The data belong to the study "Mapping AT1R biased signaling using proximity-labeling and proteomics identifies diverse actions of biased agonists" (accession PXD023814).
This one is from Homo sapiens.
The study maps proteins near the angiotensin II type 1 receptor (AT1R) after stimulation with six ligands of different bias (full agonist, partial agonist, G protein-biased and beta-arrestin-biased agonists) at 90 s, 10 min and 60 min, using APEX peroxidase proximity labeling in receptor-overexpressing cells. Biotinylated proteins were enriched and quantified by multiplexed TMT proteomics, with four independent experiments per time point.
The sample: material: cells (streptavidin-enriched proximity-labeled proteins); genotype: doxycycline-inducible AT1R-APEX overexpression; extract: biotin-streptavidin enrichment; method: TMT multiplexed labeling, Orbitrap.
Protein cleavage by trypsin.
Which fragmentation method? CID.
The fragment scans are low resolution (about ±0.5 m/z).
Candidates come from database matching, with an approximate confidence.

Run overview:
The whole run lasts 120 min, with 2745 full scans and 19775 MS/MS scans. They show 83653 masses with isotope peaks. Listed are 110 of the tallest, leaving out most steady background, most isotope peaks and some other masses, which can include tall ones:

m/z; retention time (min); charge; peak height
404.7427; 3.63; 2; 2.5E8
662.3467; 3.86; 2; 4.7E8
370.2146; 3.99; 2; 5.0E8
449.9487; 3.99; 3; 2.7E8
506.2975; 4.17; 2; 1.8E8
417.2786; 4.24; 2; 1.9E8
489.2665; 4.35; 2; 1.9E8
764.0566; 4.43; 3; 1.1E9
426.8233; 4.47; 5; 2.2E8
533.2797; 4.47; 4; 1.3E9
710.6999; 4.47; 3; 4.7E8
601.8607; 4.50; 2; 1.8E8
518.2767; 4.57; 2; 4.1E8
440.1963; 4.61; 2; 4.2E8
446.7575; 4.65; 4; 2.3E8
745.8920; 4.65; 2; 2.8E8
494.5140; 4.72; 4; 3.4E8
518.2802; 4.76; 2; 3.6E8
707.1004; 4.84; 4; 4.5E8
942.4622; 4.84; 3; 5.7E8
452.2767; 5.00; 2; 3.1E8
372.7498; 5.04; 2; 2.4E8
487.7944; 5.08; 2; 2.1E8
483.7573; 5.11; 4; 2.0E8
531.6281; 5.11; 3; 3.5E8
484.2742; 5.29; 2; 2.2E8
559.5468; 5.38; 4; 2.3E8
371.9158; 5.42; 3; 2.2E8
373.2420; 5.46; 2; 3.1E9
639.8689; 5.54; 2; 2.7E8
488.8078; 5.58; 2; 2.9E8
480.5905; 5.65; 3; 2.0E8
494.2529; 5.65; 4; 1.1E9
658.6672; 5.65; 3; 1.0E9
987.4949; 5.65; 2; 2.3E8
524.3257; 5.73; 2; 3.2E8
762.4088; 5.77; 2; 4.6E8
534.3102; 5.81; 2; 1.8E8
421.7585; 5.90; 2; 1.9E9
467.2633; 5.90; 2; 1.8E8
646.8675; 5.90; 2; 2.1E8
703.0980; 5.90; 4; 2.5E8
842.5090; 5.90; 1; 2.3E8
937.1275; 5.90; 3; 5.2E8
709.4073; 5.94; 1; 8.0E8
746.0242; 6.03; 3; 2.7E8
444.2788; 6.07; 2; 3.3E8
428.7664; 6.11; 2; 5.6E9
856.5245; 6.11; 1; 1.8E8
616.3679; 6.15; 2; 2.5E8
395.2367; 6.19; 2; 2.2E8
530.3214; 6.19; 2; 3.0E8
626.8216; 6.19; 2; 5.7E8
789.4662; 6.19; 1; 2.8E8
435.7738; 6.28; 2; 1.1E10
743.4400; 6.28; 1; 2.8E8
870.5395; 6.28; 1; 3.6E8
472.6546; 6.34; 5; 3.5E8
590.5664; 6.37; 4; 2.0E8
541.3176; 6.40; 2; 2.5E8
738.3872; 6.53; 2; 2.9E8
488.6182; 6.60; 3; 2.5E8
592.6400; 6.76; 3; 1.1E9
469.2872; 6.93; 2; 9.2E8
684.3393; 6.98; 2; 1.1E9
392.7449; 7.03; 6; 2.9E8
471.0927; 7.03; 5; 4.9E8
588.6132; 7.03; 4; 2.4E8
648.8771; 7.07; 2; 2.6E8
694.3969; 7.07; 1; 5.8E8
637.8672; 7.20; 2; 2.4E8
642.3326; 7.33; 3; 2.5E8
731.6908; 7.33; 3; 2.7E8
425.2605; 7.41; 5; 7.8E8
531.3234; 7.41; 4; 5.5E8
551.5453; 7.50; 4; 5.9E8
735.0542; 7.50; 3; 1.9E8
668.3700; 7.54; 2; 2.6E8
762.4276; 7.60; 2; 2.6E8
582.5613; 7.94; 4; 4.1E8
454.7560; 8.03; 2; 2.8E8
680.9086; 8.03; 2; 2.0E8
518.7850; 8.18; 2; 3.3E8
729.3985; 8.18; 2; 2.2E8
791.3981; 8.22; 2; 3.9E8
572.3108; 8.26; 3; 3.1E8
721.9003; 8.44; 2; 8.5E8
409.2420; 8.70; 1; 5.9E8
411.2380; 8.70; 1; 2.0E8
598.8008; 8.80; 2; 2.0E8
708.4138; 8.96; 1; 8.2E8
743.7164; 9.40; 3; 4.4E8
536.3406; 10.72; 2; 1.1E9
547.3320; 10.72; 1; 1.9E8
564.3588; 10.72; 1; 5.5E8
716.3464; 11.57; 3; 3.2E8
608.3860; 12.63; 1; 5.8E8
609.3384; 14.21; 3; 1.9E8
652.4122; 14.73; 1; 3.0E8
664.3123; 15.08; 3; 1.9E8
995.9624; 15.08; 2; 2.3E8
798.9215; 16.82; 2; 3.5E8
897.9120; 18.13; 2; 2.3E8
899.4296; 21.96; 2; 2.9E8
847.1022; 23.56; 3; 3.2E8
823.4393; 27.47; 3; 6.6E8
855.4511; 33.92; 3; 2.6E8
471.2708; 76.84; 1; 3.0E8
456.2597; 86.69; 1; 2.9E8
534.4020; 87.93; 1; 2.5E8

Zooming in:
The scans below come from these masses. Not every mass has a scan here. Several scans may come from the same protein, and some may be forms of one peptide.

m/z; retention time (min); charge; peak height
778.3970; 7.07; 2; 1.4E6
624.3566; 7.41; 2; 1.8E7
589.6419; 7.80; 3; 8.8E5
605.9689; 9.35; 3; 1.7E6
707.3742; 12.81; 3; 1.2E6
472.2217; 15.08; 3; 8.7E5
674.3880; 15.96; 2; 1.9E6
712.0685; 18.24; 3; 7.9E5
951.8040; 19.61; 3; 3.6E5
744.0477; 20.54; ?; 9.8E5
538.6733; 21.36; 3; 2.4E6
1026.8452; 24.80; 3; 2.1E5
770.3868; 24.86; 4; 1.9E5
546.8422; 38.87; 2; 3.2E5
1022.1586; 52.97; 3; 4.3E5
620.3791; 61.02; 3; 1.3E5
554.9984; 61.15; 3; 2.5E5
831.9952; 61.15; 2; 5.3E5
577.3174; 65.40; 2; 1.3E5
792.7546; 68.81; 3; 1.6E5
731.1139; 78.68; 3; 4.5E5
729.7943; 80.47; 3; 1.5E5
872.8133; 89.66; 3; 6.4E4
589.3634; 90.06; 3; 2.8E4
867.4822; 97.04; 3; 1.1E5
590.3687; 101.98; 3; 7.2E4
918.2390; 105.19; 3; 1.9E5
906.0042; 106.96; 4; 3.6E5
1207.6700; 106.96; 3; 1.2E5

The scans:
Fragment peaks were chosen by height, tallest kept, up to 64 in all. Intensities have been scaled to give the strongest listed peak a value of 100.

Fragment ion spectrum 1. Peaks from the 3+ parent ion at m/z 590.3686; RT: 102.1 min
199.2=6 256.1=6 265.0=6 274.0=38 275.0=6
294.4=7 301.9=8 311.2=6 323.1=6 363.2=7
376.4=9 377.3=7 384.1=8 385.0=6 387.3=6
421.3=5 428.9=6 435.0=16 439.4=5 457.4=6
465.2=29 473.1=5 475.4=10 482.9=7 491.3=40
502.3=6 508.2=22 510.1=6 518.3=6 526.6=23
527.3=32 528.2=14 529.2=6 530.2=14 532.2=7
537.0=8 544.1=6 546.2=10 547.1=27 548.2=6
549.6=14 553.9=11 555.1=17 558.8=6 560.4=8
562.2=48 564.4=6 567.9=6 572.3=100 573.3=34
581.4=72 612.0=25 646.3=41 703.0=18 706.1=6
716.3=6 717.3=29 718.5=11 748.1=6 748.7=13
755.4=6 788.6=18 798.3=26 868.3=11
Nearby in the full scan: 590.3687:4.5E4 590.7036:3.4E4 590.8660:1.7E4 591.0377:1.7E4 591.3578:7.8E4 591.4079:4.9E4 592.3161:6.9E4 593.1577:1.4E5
Peptide matches: {"[+229.1629]-ALVLELLAAVC[+57.0215]LVR": "99%"}
Protein: Formin-like protein 2 (FMNL2, Q96PY5) (or a close relative)
Fragment assignments: {"274.0": "y2", "387.3": "y3", "547.1": "y4", "646.3": "y5", "717.3": "y6", "508.2": "y9++", "572.3": "y10++", "755.4": "b5", "868.3": "b6", "491.3": "b7++", "527.3": "b8++", "562.2": "b9++", "612.0": "b10++", "748.7": "b12++", "798.3": "b13++", "530.2": "y4-NH3", "548.2": "y4 isotope", "718.5": "y6 isotope"}

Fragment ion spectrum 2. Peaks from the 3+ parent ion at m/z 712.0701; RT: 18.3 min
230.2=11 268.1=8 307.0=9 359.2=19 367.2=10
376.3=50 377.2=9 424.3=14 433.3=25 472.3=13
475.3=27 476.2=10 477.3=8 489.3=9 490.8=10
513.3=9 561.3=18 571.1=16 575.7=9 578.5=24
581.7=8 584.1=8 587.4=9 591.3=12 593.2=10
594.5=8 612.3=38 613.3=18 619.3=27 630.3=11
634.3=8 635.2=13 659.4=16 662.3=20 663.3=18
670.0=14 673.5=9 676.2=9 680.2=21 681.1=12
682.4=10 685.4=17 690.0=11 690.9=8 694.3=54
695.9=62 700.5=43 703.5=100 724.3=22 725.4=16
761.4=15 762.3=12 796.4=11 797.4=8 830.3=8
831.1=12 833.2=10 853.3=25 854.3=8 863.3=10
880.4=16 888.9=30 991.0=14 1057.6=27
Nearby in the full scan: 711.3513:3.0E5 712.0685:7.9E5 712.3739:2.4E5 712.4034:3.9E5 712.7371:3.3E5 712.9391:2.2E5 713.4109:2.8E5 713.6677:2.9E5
Peptide matches: {"[+229.1629]-EPPTAQDGELAALHVK[+229.1629]": "99%"}
Protein: Pericentrin (PCNT, O95613)
Fragment assignments: {"376.3": "y1", "475.3": "y2", "612.3": "y3", "796.4": "y5", "584.1": "y9++", "888.9": "y15++", "853.3": "b6", "513.3": "b8++", "634.3": "b10++", "670.0": "b11++", "830.3": "b14++", "359.2": "b1 or y1-NH3", "377.2": "y1 isotope", "476.2": "y2 isotope", "613.3": "y3 isotope", "854.3": "b6 isotope"}

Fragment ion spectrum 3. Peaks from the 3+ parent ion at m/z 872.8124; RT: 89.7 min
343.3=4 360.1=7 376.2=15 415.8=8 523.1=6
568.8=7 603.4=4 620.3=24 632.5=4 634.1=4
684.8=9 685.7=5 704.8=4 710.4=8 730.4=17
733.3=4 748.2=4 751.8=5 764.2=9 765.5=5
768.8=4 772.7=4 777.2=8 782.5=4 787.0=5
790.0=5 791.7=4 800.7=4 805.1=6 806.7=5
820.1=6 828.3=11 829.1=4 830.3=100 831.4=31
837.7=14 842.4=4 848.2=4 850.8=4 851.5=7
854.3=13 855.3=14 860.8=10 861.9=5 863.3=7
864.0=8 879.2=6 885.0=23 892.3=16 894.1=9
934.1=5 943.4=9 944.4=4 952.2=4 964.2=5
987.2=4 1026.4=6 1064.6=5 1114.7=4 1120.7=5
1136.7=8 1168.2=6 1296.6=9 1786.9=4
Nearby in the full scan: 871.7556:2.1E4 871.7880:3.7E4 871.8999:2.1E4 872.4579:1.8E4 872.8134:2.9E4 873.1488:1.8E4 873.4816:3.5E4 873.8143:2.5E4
Peptide matches: {"[+229.1629]-ISVTFDPFC[+57.0215]YLTLPLPM[+15.9949]K[+229.1629]": "99%"}
Protein: Ubiquitin carboxyl-terminal hydrolase 15 (USP15, Q9Y4E8)
Fragment assignments: {"376.2": "y1", "620.3": "y3", "733.3": "y4", "830.3": "y5", "415.8": "y5++", "943.4": "y6", "343.3": "b1", "777.2": "b5", "892.3": "b6", "1296.6": "b9", "730.4": "b10++", "787.0": "b11++", "837.7": "b12++", "1786.9": "b13", "894.1": "b13++", "828.3": "b12-H2O++", "885.0": "b13-H2O++", "854.3": "y12-NH3++ or y12-H2O++", "831.4": "y5 isotope", "944.4": "y6 isotope"}

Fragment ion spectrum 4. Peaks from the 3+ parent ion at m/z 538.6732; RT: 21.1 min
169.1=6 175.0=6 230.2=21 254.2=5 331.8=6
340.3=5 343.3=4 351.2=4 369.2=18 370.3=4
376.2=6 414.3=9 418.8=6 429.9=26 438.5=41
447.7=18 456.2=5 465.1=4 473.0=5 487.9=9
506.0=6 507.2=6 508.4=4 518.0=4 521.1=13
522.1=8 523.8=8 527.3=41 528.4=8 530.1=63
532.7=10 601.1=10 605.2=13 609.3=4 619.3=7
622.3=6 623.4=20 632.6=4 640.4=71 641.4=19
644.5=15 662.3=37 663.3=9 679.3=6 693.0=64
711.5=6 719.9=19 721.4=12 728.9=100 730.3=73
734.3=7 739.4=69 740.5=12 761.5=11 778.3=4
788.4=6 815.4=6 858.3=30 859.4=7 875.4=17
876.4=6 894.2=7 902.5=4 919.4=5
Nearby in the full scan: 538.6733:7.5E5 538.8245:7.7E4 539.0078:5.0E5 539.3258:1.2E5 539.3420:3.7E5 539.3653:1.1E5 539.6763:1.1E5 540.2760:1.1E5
Peptide matches: {"[+229.1629]-PSLLVPVGPRPPR": "99%"}
Protein: 182 kDa tankyrase-1-binding protein (TNKS1BP1, Q9C0C2)
Fragment assignments: {"175.0": "y1", "369.2": "y3", "679.3": "y6", "340.3": "y6++", "778.3": "y7", "875.4": "y8", "438.5": "y8++", "601.1": "y11++", "644.5": "y12++", "414.3": "b2", "527.3": "b3", "640.4": "b4", "739.4": "b5", "418.8": "b6++", "623.4": "b10++", "351.2": "y3-H2O", "605.2": "y5-NH3", "721.4": "b5-H2O", "429.9": "y12+++ or y8-NH3++", "487.9": "y9++ or b8-H2O++", "532.7": "parent-H2O+++", "370.3": "y3 isotope", "528.4": "b3 isotope", "641.4": "b4 isotope", "740.5": "b5 isotope", "876.4": "y8 isotope"}

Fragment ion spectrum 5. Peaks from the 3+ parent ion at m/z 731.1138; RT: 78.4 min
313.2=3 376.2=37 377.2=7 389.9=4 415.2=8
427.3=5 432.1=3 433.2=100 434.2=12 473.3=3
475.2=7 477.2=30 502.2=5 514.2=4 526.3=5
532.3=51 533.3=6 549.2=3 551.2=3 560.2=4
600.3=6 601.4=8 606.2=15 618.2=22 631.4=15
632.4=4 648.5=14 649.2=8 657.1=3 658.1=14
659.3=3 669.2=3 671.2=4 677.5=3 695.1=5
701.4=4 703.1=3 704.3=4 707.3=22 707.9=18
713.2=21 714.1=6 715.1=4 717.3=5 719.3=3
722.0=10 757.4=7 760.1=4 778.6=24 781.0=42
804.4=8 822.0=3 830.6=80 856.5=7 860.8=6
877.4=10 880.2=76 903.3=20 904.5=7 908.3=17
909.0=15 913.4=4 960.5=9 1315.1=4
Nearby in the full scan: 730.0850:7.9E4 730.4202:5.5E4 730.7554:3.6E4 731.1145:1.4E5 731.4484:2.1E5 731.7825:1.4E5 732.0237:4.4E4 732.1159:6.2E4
Peptide matches: {"[+229.1629]-SGLLGFVGPGSLVFVVGK[+229.1629]": "99%"}
Protein: Disco-interacting protein 2 homolog B (DIP2B, Q9P265)
Fragment assignments: {"376.2": "y1", "433.2": "y2", "532.3": "y3", "631.4": "y4", "778.6": "y5", "389.9": "y5++", "877.4": "y6", "600.3": "b4", "804.4": "b6", "960.5": "b8", "601.4": "b11++", "658.1": "b12++", "707.3": "b13++", "781.0": "b14++", "830.6": "b15++", "880.2": "b16++", "908.3": "b17++", "415.2": "y2-H2O", "377.2": "y1 isotope", "434.2": "y2 isotope", "533.3": "y3 isotope", "632.4": "y4 isotope"}

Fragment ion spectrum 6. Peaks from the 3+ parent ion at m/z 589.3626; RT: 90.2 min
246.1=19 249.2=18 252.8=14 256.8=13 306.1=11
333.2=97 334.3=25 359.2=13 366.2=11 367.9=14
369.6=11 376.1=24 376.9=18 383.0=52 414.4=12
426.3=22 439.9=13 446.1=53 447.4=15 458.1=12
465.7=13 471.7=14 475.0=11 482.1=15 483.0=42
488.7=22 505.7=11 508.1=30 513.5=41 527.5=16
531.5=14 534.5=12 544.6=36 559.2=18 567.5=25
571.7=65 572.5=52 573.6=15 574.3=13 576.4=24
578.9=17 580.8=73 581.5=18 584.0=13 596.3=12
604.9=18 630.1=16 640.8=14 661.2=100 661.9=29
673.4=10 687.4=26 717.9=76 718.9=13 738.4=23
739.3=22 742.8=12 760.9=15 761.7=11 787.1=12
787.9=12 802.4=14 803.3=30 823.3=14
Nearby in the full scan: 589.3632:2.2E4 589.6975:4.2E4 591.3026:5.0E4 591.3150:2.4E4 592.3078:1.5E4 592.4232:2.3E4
Peptide matches: {"[+229.1629]-GLLPQILENLLSAR": "99%"}
Protein: DNA polymerase delta catalytic subunit (POLD1, P28340)
Fragment assignments: {"246.1": "y2", "333.2": "y3", "446.1": "y4", "559.2": "y5", "673.4": "y6", "802.4": "y7", "578.9": "y10++", "513.5": "b3", "738.4": "b5", "483.0": "b7++", "661.2": "b10++", "717.9": "b11++", "760.9": "b12++"}

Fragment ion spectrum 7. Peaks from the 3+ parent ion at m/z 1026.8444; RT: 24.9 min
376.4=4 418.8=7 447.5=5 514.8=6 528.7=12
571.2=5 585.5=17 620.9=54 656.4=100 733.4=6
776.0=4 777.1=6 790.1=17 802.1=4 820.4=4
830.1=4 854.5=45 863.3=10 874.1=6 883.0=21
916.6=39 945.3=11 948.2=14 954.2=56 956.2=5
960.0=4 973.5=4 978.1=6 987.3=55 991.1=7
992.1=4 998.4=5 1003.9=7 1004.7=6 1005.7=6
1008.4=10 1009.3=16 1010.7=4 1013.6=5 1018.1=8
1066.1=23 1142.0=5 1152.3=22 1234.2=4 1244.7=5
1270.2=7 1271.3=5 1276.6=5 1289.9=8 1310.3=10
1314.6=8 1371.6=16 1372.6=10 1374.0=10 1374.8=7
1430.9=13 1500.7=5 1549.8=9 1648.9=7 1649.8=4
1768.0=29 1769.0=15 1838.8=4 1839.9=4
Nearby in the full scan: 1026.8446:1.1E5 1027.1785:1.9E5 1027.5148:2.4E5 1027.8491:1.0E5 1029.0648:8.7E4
Peptide matches: {"[+229.1629]-RPSHEGYLAAPGLEGPGPDGDGQMQLVT": "99%"}
Protein: Adhesion G protein-coupled receptor L1 (ADGRL1, O94910)
Fragment assignments: {"1314.6": "y13", "1371.6": "y14", "1500.7": "y15", "1768.0": "y18", "1838.8": "y19", "418.8": "b5++", "528.7": "b7++", "585.5": "b8++", "620.9": "b9++", "656.4": "b10++", "733.4": "b12++", "790.1": "b13++", "854.5": "b14++", "883.0": "b15++", "960.0": "b17++", "1008.4": "b18++", "1066.1": "b19++", "1152.3": "b21++", "1244.7": "b23++", "1310.3": "b24++", "1374.0": "b25++", "916.6": "b25+++", "1430.9": "b26++", "954.2": "b26+++", "987.3": "b27+++", "948.2": "y9 or b26-H2O+++", "1289.9": "y26-H2O++ or y26-NH3++", "1372.6": "y14 isotope", "1769.0": "y18 isotope", "1839.9": "y19 isotope"}

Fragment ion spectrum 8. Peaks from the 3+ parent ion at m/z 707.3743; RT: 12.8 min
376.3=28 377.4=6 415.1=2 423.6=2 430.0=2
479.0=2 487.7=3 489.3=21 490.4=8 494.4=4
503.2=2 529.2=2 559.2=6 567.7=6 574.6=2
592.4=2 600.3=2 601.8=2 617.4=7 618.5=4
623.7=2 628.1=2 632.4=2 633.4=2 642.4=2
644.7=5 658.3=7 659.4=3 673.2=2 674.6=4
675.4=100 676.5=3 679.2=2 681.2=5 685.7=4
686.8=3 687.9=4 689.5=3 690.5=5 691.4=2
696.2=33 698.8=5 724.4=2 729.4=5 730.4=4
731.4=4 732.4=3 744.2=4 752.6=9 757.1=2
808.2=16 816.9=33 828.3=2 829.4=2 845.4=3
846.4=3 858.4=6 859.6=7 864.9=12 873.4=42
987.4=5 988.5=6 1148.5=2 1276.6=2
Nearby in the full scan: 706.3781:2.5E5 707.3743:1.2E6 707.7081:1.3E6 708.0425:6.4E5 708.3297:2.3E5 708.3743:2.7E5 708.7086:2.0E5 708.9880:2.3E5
Peptide matches: {"[+229.1629]-LTDVAEEC[+57.0215]QNNQLK[+229.1629]": "99%"}
Protein: 1-phosphatidylinositol 4,5-bisphosphate phosphodiesterase beta-1 (PLCB1, Q9NQ66)
Fragment assignments: {"376.3": "y1", "489.3": "y2", "617.4": "y3", "731.4": "y4", "845.4": "y5", "696.2": "y9++", "658.3": "b4", "729.4": "b5", "858.4": "b6", "987.4": "b7", "752.6": "b11++", "816.9": "b12++", "873.4": "b13++", "600.3": "y3-NH3", "864.9": "b13-NH3++", "377.4": "y1 isotope", "490.4": "y2 isotope", "659.4": "b4 isotope"}

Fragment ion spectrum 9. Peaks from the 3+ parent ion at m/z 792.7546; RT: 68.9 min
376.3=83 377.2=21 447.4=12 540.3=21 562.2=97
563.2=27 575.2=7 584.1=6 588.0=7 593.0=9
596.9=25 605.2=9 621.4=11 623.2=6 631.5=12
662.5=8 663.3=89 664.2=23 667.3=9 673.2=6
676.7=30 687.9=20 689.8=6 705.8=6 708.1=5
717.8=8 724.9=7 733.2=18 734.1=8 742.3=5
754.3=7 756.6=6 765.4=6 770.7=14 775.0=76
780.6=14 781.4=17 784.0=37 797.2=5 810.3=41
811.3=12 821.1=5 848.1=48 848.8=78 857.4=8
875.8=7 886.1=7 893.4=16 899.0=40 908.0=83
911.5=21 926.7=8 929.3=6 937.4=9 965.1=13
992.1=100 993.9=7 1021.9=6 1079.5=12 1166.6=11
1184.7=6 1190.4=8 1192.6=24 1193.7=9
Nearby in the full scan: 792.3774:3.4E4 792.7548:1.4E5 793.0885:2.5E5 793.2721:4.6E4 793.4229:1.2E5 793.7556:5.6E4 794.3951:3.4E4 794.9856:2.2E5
Peptide matches: {"[+229.1629]-FPFSENQIC[+57.0215]LTFTWK[+229.1629]": "99%"}
Protein: Programmed cell death 6-interacting protein (PDCD6IP, Q8WUM4)
Fragment assignments: {"376.3": "y1", "562.2": "y2", "663.3": "y3", "810.3": "y4", "911.5": "y5", "1184.7": "y7", "593.0": "y7++", "770.7": "y10++", "621.4": "b3", "1079.5": "b7", "540.3": "b7++", "1192.6": "b8", "596.9": "b8++", "676.7": "b9++", "733.2": "b10++", "784.0": "b11++", "857.4": "b12++", "908.0": "b13++", "893.4": "y5-H2O", "775.0": "b11-H2O++", "899.0": "b13-H2O++", "563.2": "y2 isotope", "664.2": "y3 isotope", "811.3": "y4 isotope", "1193.7": "b8 isotope"}

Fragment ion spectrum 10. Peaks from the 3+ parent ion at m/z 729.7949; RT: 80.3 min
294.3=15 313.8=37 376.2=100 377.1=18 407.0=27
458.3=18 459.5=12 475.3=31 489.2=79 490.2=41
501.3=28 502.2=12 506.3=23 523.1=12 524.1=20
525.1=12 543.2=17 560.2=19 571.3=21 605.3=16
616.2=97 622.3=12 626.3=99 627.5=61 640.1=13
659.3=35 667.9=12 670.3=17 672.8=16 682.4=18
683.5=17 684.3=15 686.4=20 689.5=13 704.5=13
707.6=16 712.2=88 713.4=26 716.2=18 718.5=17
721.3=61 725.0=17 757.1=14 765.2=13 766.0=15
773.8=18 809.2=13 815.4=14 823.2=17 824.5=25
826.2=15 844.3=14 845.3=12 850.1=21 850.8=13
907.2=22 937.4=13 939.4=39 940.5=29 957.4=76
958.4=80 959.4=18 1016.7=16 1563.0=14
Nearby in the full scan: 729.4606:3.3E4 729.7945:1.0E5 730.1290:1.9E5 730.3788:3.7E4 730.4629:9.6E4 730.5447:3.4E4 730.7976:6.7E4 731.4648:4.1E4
Peptide matches: {"[+229.1629]-LDLWSLPPVLVVHLK[+229.1629]": "99%"}
Protein: Ubiquitin carboxyl-terminal hydrolase 15 (USP15, Q9Y4E8)
Fragment assignments: {"376.2": "y1", "489.2": "y2", "626.3": "y3", "313.8": "y3++", "824.5": "y5", "937.4": "y6", "616.2": "y9++", "716.2": "y11++", "809.2": "y12++", "458.3": "b2", "571.3": "b3", "844.3": "b5", "957.4": "b6", "682.4": "b10++", "850.1": "b13++", "939.4": "b6-H2O", "377.1": "y1 isotope", "940.5": "b6-H2O isotope"}

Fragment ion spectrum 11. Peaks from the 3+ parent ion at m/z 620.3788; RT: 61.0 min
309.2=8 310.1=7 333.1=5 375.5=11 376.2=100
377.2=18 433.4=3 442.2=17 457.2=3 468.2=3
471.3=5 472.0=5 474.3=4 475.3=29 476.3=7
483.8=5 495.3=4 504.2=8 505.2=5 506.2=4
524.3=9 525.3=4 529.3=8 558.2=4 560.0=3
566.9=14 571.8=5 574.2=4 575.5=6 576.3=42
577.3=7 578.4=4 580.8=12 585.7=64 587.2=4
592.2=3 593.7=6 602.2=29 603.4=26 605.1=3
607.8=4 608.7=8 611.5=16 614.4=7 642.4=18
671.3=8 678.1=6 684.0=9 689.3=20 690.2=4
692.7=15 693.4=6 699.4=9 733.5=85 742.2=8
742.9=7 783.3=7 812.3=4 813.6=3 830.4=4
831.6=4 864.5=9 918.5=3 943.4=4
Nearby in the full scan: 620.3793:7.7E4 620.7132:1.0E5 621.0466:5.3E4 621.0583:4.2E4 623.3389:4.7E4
Peptide matches: {"[+229.1629]-VIPPFC[+57.0215]NLLTVK[+229.1629]": "99%"}
Protein: Importin subunit alpha-3 (KPNA4, O00629)
Fragment assignments: {"376.2": "y1", "475.3": "y2", "576.3": "y3", "689.3": "y4", "442.2": "b2", "783.3": "b5", "943.4": "b6", "529.3": "b7++", "585.7": "b8++", "642.4": "b9++", "692.7": "b10++", "457.2": "y2-H2O", "684.0": "b10-H2O++", "733.5": "b11-H2O++", "377.2": "y1 isotope", "476.3": "y2 isotope", "577.3": "y3 isotope", "690.2": "y4 isotope"}

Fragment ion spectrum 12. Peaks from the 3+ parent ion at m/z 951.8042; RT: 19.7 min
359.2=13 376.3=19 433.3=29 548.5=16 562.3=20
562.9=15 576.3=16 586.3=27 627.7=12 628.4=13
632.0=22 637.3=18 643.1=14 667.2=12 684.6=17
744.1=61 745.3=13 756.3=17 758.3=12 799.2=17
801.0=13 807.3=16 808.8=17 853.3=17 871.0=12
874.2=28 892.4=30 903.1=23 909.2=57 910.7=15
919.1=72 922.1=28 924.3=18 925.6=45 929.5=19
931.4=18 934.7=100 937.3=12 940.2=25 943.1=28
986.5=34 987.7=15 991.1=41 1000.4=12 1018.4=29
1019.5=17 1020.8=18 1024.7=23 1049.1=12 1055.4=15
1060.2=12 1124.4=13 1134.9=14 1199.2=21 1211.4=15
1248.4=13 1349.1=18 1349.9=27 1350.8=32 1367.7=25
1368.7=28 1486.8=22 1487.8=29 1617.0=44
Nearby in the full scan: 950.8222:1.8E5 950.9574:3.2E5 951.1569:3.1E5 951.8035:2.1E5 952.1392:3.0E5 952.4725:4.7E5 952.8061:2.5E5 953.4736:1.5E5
Peptide matches: {"[+229.1629]-LQN[+0.9840]GDLDHMIPQHC[+57.0215]SSELDGK[+229.1629]": "90%"}
Protein: Metal cation symporter ZIP14 (SLC39A14, Q15043)
Fragment assignments: {"376.3": "y1", "433.3": "y2", "548.5": "y3", "1486.8": "y11", "744.1": "y11++", "934.7": "y14++", "1134.9": "y18++", "586.3": "b3", "758.3": "b5", "986.5": "b7", "562.3": "b8++", "627.7": "b9++", "1367.7": "b10", "684.6": "b10++", "1211.4": "b19++", "925.6": "y14-H2O++", "987.7": "b7 isotope"}

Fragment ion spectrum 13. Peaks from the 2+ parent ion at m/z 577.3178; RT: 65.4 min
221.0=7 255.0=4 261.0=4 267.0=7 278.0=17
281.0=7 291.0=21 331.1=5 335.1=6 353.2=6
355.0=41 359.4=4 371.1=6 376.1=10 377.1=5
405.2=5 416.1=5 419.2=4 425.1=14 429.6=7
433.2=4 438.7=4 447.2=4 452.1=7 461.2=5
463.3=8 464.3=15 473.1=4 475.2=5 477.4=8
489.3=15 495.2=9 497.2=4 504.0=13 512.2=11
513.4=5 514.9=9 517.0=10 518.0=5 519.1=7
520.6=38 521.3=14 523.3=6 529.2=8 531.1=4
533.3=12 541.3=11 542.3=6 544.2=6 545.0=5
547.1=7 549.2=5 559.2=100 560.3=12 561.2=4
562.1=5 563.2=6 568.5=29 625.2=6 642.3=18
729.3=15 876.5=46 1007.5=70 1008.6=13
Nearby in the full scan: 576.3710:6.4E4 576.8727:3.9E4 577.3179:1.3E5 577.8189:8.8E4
Peptide matches: {"[+229.1629]-WILSFMQ": "99%"}
Protein: Isoleucine--tRNA ligase, cytoplasmic (IARS1, P41252)
Fragment assignments: {"278.0": "y2", "425.1": "y3", "512.2": "y4", "625.2": "y5", "416.1": "b1", "529.2": "b2", "642.3": "b3", "729.3": "b4", "876.5": "b5", "1007.5": "b6", "261.0": "y2-NH3", "495.2": "y4-NH3", "568.5": "parent-H2O++", "1008.6": "b6 isotope"}

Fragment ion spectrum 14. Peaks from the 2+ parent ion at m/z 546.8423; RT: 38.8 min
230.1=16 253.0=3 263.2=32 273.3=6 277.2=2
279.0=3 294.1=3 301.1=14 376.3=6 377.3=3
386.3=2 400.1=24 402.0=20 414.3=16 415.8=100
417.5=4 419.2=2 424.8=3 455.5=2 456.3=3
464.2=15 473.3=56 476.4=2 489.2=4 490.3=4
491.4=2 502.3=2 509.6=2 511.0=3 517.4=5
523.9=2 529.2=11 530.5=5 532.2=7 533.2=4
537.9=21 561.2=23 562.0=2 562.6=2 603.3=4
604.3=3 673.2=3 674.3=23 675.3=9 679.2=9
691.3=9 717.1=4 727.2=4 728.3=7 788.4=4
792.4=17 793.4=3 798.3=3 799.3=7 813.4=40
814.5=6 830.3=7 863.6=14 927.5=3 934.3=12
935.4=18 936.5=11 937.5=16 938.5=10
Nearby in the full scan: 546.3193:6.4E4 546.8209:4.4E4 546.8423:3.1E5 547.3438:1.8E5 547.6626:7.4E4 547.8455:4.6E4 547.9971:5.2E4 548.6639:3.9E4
Peptide matches: {"[+229.1629]-ALFIRPF": "99%"}
Protein: ATP-binding cassette sub-family F member 2 (ABCF2, Q9UG63)
Fragment assignments: {"263.2": "y2", "419.2": "y3", "532.2": "y4", "679.2": "y5", "792.4": "y6", "301.1": "b1", "414.3": "b2", "561.2": "b3", "674.3": "b4", "830.3": "b5", "415.8": "b5++", "927.5": "b6", "464.2": "b6++", "402.0": "y3-NH3", "813.4": "b5-NH3", "537.9": "parent-H2O++", "675.3": "b4 isotope", "793.4": "y6 isotope", "814.5": "b5-NH3 isotope"}

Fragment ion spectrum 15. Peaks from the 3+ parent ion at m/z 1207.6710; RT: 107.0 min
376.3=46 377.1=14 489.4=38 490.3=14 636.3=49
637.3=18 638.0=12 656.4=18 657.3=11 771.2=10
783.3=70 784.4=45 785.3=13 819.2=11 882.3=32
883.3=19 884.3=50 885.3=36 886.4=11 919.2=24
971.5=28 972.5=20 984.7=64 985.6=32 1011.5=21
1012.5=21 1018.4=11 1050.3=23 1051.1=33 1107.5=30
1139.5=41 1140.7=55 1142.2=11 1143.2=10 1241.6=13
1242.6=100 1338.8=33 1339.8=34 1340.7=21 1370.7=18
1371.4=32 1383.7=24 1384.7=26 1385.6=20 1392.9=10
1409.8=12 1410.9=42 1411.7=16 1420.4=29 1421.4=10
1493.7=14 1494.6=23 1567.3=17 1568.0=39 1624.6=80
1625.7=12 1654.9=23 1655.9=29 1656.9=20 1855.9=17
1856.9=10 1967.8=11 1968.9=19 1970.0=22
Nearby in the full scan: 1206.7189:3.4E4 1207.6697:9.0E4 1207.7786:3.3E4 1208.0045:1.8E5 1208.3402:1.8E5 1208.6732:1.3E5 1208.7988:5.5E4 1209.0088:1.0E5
Peptide matches: {"[+229.1629]-EPTVDISPDTVGTLSLIMLAQAQEVFFLK[+229.1629]": "99%"}
Protein: Programmed cell death 6-interacting protein (PDCD6IP, Q8WUM4)
Fragment assignments: {"376.3": "y1", "489.4": "y2", "636.3": "y3", "783.3": "y4", "882.3": "y5", "1011.5": "y6", "1139.5": "y7", "1338.8": "y9", "1409.8": "y10", "656.4": "b4", "771.2": "b5", "884.3": "b6", "971.5": "b7", "1383.7": "b11", "1654.9": "b14", "1967.8": "b17", "984.7": "b17++", "1142.2": "b20++", "1241.6": "b22++", "1370.7": "b24++", "1493.7": "b26++", "1567.3": "b27++", "1410.9": "b25-H2O++", "377.1": "y1 isotope", "490.3": "y2 isotope", "637.3": "y3 isotope", "784.4": "y4 isotope", "883.3": "y5 isotope", "885.3": "b6 isotope", "972.5": "b7 isotope", "1339.8": "y9 isotope", "1384.7": "b11 isotope", "1655.9": "b14 isotope"}

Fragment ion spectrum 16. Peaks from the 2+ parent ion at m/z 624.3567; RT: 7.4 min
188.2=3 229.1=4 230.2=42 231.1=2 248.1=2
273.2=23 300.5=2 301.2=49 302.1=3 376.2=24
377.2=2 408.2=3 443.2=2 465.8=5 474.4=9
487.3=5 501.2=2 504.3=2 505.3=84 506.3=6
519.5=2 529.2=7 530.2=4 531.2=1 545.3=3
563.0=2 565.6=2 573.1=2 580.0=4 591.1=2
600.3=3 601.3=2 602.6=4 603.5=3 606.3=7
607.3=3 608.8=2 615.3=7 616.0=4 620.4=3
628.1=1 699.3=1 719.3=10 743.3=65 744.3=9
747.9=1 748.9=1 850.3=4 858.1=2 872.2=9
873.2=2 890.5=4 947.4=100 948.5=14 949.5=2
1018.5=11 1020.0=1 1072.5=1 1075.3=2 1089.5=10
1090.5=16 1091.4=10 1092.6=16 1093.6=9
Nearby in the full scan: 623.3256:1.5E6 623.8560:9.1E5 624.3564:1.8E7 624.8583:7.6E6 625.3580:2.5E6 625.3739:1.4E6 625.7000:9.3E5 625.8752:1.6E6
Peptide matches: {"[+229.1629]-APMVDEK[+229.1629]": "99%"}
Protein: Metal cation symporter ZIP14 (SLC39A14, Q15043)
Fragment assignments: {"376.2": "y1", "505.3": "y2", "620.4": "y3", "719.3": "y4", "850.3": "y5", "947.4": "y6", "474.4": "y6++", "301.2": "b1", "529.2": "b3", "743.3": "b5", "487.3": "y2-H2O", "273.2": "a1", "501.2": "a3", "600.3": "a4", "615.3": "parent-H2O++", "377.2": "y1 isotope", "506.3": "y2 isotope", "744.3": "b5 isotope", "948.5": "y6 isotope"}

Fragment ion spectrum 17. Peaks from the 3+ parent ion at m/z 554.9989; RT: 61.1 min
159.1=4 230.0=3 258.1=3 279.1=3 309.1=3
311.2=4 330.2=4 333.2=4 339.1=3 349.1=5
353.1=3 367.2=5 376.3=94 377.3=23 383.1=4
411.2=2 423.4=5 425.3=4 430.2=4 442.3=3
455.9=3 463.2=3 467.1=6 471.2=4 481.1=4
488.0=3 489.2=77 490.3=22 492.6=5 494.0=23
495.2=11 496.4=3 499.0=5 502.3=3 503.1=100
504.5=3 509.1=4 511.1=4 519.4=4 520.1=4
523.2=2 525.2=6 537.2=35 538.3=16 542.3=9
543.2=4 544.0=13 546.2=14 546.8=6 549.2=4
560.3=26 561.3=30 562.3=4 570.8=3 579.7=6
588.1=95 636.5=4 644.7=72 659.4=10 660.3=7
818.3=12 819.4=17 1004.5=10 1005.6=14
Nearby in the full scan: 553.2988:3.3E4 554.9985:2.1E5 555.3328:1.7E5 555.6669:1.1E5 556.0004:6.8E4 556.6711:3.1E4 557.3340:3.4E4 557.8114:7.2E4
Peptide matches: {"[+229.1629]-MPVFNWVALK[+229.1629]": "99%"}
Protein: Formin-like protein 2 (FMNL2, Q96PY5)
Fragment assignments: {"376.3": "y1", "489.2": "y2", "560.3": "y3", "659.4": "y4", "423.4": "y5++", "818.3": "b5", "1004.5": "b6", "503.1": "b6++", "588.1": "b8++", "644.7": "b9++", "542.3": "y3-H2O", "333.2": "a1", "430.2": "a2", "159.1": "Imm-W", "377.3": "y1 isotope", "490.3": "y2 isotope"}

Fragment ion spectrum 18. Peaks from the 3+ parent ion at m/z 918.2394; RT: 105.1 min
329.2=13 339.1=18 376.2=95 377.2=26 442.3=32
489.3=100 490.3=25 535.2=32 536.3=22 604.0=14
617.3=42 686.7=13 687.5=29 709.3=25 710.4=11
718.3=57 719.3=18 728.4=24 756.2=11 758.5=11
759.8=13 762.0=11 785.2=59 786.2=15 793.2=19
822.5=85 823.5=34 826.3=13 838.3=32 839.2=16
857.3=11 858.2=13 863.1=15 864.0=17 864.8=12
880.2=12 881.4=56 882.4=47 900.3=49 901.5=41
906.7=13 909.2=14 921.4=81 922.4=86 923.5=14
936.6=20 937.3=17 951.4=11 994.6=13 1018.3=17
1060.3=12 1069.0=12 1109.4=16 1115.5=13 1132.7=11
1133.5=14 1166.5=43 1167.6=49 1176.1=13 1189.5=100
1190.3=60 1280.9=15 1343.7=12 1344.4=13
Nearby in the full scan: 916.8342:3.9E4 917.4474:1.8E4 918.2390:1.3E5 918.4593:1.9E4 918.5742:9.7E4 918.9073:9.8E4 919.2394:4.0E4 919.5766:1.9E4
Peptide matches: {"[+229.1629]-VLPGLLVPLQITLGDIYTQLK[+229.1629]": "99%"}
Protein: Putative RNA polymerase II subunit B1 CTD phosphatase RPAP2 (RPAP2, Q8IXW5)
Fragment assignments: {"376.2": "y1", "489.3": "y2", "617.3": "y3", "718.3": "y4", "881.4": "y5", "994.6": "y6", "1109.4": "y7", "1166.5": "y8", "329.2": "b1", "442.3": "b2", "709.3": "b5", "921.4": "b7", "880.2": "b15++", "936.6": "b16++", "1018.3": "b17++", "1069.0": "b18++", "1132.7": "b19++", "1189.5": "b20++", "728.4": "b12-H2O++", "822.5": "b6 or b14++", "377.2": "y1 isotope", "490.3": "y2 isotope", "710.4": "b5 isotope", "719.3": "y4 isotope"}

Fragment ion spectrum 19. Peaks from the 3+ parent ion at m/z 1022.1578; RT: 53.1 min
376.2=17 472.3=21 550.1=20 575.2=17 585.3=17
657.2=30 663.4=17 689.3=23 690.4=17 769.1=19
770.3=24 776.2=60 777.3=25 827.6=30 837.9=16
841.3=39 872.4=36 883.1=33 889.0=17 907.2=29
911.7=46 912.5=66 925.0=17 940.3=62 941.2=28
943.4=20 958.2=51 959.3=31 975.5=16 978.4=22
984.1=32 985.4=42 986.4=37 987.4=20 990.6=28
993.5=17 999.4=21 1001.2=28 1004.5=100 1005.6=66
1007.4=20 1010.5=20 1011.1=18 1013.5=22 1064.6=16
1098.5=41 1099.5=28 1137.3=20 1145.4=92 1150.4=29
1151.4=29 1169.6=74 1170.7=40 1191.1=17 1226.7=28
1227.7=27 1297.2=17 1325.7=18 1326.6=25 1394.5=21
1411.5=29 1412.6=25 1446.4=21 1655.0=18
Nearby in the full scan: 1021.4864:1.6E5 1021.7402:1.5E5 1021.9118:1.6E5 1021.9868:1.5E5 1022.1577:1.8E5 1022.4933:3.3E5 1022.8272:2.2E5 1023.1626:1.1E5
Peptide matches: {"[+229.1629]-IEPGDMLLQVNDVNFENMSNDDAVR": "99%"}
Protein: Putative segment polarity protein dishevelled homolog DVL1P1 (DVL1P1, P54792) (or a close relative)
Fragment assignments: {"575.2": "y5", "689.3": "y6", "776.2": "y7", "907.2": "y8", "1150.4": "y10", "1411.5": "y12", "984.1": "y17++", "1297.2": "y23++", "472.3": "b2", "872.4": "b6", "985.4": "b7", "1098.5": "b8", "1226.7": "b9", "1325.7": "b10", "663.4": "b10++", "827.6": "b13++", "958.2": "b15++", "1145.4": "b18++", "1394.5": "y12-NH3", "1013.5": "b16-H2O++", "777.3": "y7 isotope", "1099.5": "b8 isotope", "1412.6": "y12 isotope"}

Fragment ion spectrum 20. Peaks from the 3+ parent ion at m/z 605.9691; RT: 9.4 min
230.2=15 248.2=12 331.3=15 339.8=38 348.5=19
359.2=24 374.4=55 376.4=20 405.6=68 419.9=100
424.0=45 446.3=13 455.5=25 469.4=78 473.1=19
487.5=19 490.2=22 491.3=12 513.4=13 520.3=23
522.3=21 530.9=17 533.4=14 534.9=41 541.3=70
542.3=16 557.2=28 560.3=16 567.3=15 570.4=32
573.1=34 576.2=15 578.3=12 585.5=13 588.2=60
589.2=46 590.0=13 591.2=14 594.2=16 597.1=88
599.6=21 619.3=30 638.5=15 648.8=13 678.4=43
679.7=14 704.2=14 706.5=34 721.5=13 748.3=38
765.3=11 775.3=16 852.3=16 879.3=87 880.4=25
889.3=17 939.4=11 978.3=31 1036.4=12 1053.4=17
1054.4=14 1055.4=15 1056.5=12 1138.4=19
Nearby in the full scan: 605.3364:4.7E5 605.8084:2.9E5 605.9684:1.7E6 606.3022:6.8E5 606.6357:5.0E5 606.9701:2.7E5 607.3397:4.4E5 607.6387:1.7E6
Peptide matches: {"[+229.1629]-TPLHC[+57.0215]VMEVDTER": "99%"}
Protein: ATP-binding cassette sub-family F member 2 (ABCF2, Q9UG63)
Fragment assignments: {"520.3": "y4", "619.3": "y5", "748.3": "y6", "374.4": "y6++", "879.3": "y7", "978.3": "y8", "1138.4": "y9", "638.5": "y10++", "541.3": "b3", "678.4": "b4", "339.8": "b4++", "419.9": "b5++", "469.4": "b6++", "534.9": "b7++", "648.8": "b9++", "706.5": "b10++", "513.4": "a3", "542.3": "b3 isotope", "880.4": "y7 isotope"}

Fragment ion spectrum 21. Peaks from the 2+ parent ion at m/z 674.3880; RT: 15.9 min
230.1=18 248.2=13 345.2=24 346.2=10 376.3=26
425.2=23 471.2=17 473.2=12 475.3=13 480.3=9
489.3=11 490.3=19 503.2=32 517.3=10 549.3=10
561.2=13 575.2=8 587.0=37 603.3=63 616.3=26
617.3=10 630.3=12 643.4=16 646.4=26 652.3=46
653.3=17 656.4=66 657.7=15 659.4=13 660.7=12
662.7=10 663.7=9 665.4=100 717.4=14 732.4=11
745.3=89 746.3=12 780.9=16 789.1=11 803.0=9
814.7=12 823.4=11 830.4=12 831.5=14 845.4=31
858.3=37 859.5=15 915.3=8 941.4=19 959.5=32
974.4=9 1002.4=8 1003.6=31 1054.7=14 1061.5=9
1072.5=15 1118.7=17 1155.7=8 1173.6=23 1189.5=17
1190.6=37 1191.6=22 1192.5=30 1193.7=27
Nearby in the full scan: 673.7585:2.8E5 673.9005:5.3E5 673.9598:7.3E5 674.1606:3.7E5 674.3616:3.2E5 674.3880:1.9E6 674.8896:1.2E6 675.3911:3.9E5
Peptide matches: {"[+229.1629]-GSELEITLTR": "99%"}
Protein: Isoleucine--tRNA ligase, cytoplasmic (IARS1, P41252)
Fragment assignments: {"490.3": "y4", "603.3": "y5", "732.4": "y6", "845.4": "y7", "974.4": "y8", "1061.5": "y9", "503.2": "b3", "616.3": "b4", "745.3": "b5", "858.3": "b6", "959.5": "b7", "1072.5": "b8", "1173.6": "b9", "473.2": "y4-NH3", "941.4": "b7-H2O", "1155.7": "b9-H2O", "830.4": "a6", "665.4": "parent-H2O++", "617.3": "b4 isotope", "746.3": "b5 isotope"}

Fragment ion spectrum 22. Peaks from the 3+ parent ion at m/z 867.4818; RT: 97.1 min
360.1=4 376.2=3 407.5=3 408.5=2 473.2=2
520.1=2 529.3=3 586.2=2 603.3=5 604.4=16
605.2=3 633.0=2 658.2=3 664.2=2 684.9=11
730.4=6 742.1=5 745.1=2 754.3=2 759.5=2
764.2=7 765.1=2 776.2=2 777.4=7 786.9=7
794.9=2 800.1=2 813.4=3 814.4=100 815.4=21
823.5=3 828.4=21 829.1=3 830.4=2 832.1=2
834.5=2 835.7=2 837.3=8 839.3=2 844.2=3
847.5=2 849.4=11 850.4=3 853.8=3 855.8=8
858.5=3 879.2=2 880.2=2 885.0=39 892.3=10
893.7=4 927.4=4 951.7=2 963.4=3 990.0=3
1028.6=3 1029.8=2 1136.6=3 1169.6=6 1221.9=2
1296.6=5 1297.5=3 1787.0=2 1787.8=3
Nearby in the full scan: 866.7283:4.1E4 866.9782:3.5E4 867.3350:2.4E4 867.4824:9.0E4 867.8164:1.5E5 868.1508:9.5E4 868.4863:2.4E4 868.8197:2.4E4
Compared with scan 3, this peptide measures about 15.99 Da lighter. Shared peaks include scan 3's b5, b6, b9, b10++, b11++, b12++, b13 and y1. Moved by the same mass: scan 3's y3 to 604.4, y5 to 814.4, y6 to 927.4.
Peptide matches: {"[+229.1629]-ISVTFDPFC[+57.0215]YLTLPLPMK[+229.1629]": "99%"}
Protein: Ubiquitin carboxyl-terminal hydrolase 15 (USP15, Q9Y4E8)
Fragment assignments: {"376.2": "y1", "604.4": "y3", "814.4": "y5", "927.4": "y6", "1028.6": "y7", "529.3": "b3", "777.4": "b5", "892.3": "b6", "1136.6": "b8", "1296.6": "b9", "730.4": "b10++", "786.9": "b11++", "837.3": "b12++", "1787.0": "b13", "828.4": "b12-H2O++", "885.0": "b13-H2O++", "990.0": "b15-H2O++", "605.2": "y3 isotope", "815.4": "y5 isotope", "1029.8": "y7 isotope", "1297.5": "b9 isotope", "1787.8": "b13 isotope"}

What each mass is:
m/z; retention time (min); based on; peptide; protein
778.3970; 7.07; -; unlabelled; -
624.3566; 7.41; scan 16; [+229.1629]-APMVDEK[+229.1629]; SLC39A14
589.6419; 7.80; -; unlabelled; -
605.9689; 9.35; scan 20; [+229.1629]-TPLHC[+57.0215]VMEVDTER; ABCF2
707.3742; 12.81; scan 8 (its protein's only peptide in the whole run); [+229.1629]-LTDVAEEC[+57.0215]QNNQLK[+229.1629]; PLCB1 (rests on one peptide)
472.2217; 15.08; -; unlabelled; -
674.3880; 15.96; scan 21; [+229.1629]-GSELEITLTR; IARS1
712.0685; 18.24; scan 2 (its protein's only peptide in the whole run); [+229.1629]-EPPTAQDGELAALHVK[+229.1629]; PCNT (rests on one peptide)
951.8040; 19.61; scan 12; [+229.1629]-LQN[+0.9840]GDLDHMIPQHC[+57.0215]SSELDGK[+229.1629]; SLC39A14
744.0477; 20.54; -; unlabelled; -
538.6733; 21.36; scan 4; [+229.1629]-PSLLVPVGPRPPR; TNKS1BP1
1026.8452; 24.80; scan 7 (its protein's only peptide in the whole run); [+229.1629]-RPSHEGYLAAPGLEGPGPDGDGQMQLVT; ADGRL1 (rests on one peptide)
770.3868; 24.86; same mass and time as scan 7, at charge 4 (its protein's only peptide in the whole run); [+229.1629]-RPSHEGYLAAPGLEGPGPDGDGQMQLVT; ADGRL1 (rests on one peptide)
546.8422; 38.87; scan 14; [+229.1629]-ALFIRPF; ABCF2
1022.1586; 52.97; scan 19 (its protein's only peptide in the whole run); [+229.1629]-IEPGDMLLQVNDVNFENMSNDDAVR; DVL1P1 (or a close relative) (rests on one peptide)
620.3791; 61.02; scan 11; [+229.1629]-VIPPFC[+57.0215]NLLTVK[+229.1629]; KPNA4
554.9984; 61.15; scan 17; [+229.1629]-MPVFNWVALK[+229.1629]; FMNL2
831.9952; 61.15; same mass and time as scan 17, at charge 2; [+229.1629]-MPVFNWVALK[+229.1629]; FMNL2
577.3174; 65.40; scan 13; [+229.1629]-WILSFMQ; IARS1
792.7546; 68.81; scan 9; [+229.1629]-FPFSENQIC[+57.0215]LTFTWK[+229.1629]; PDCD6IP
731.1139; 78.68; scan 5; [+229.1629]-SGLLGFVGPGSLVFVVGK[+229.1629]; DIP2B
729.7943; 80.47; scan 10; [+229.1629]-LDLWSLPPVLVVHLK[+229.1629]; USP15
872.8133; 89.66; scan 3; [+229.1629]-ISVTFDPFC[+57.0215]YLTLPLPM[+15.9949]K[+229.1629]; USP15
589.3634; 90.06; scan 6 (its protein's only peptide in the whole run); [+229.1629]-GLLPQILENLLSAR; POLD1 (rests on one peptide)
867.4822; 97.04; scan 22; [+229.1629]-ISVTFDPFC[+57.0215]YLTLPLPMK[+229.1629]; USP15
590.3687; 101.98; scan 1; [+229.1629]-ALVLELLAAVC[+57.0215]LVR; FMNL2 (or a close relative)
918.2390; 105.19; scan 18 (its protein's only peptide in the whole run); [+229.1629]-VLPGLLVPLQITLGDIYTQLK[+229.1629]; RPAP2 (rests on one peptide)
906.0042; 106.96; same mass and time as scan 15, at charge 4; [+229.1629]-EPTVDISPDTVGTLSLIMLAQAQEVFFLK[+229.1629]; PDCD6IP
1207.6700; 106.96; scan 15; [+229.1629]-EPTVDISPDTVGTLSLIMLAQAQEVFFLK[+229.1629]; PDCD6IP

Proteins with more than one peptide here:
- Scans 1 and 17: 2 peptides of Formin-like protein 2 (FMNL2, Q96PY5). These scans cover residues 264-277 and 626-635 of its 1086 residues. 1 of the peptides could also come from a close relative.
- Scans 3, 10 and 22: 2 peptides of Ubiquitin carboxyl-terminal hydrolase 15 (USP15, Q9Y4E8). These scans cover residues 454-471 and 822-836 of its 981 residues.
- Scans 9 and 15: 2 peptides of Programmed cell death 6-interacting protein (PDCD6IP, Q8WUM4). These scans cover residues 82-96 and 174-202 of its 868 residues.
- Scans 12 and 16: 2 peptides of Metal cation symporter ZIP14 (SLC39A14, Q15043). These scans cover residues 277-304 of its 492 residues.
- Scans 13 and 21: 2 peptides of Isoleucine--tRNA ligase, cytoplasmic (IARS1, P41252). These scans cover residues 695-701 and 1062-1071 of its 1262 residues.
- Scans 14 and 20: 2 peptides of ATP-binding cassette sub-family F member 2 (ABCF2, Q9UG63). These scans cover residues 157-169 and 242-248 of its 623 residues.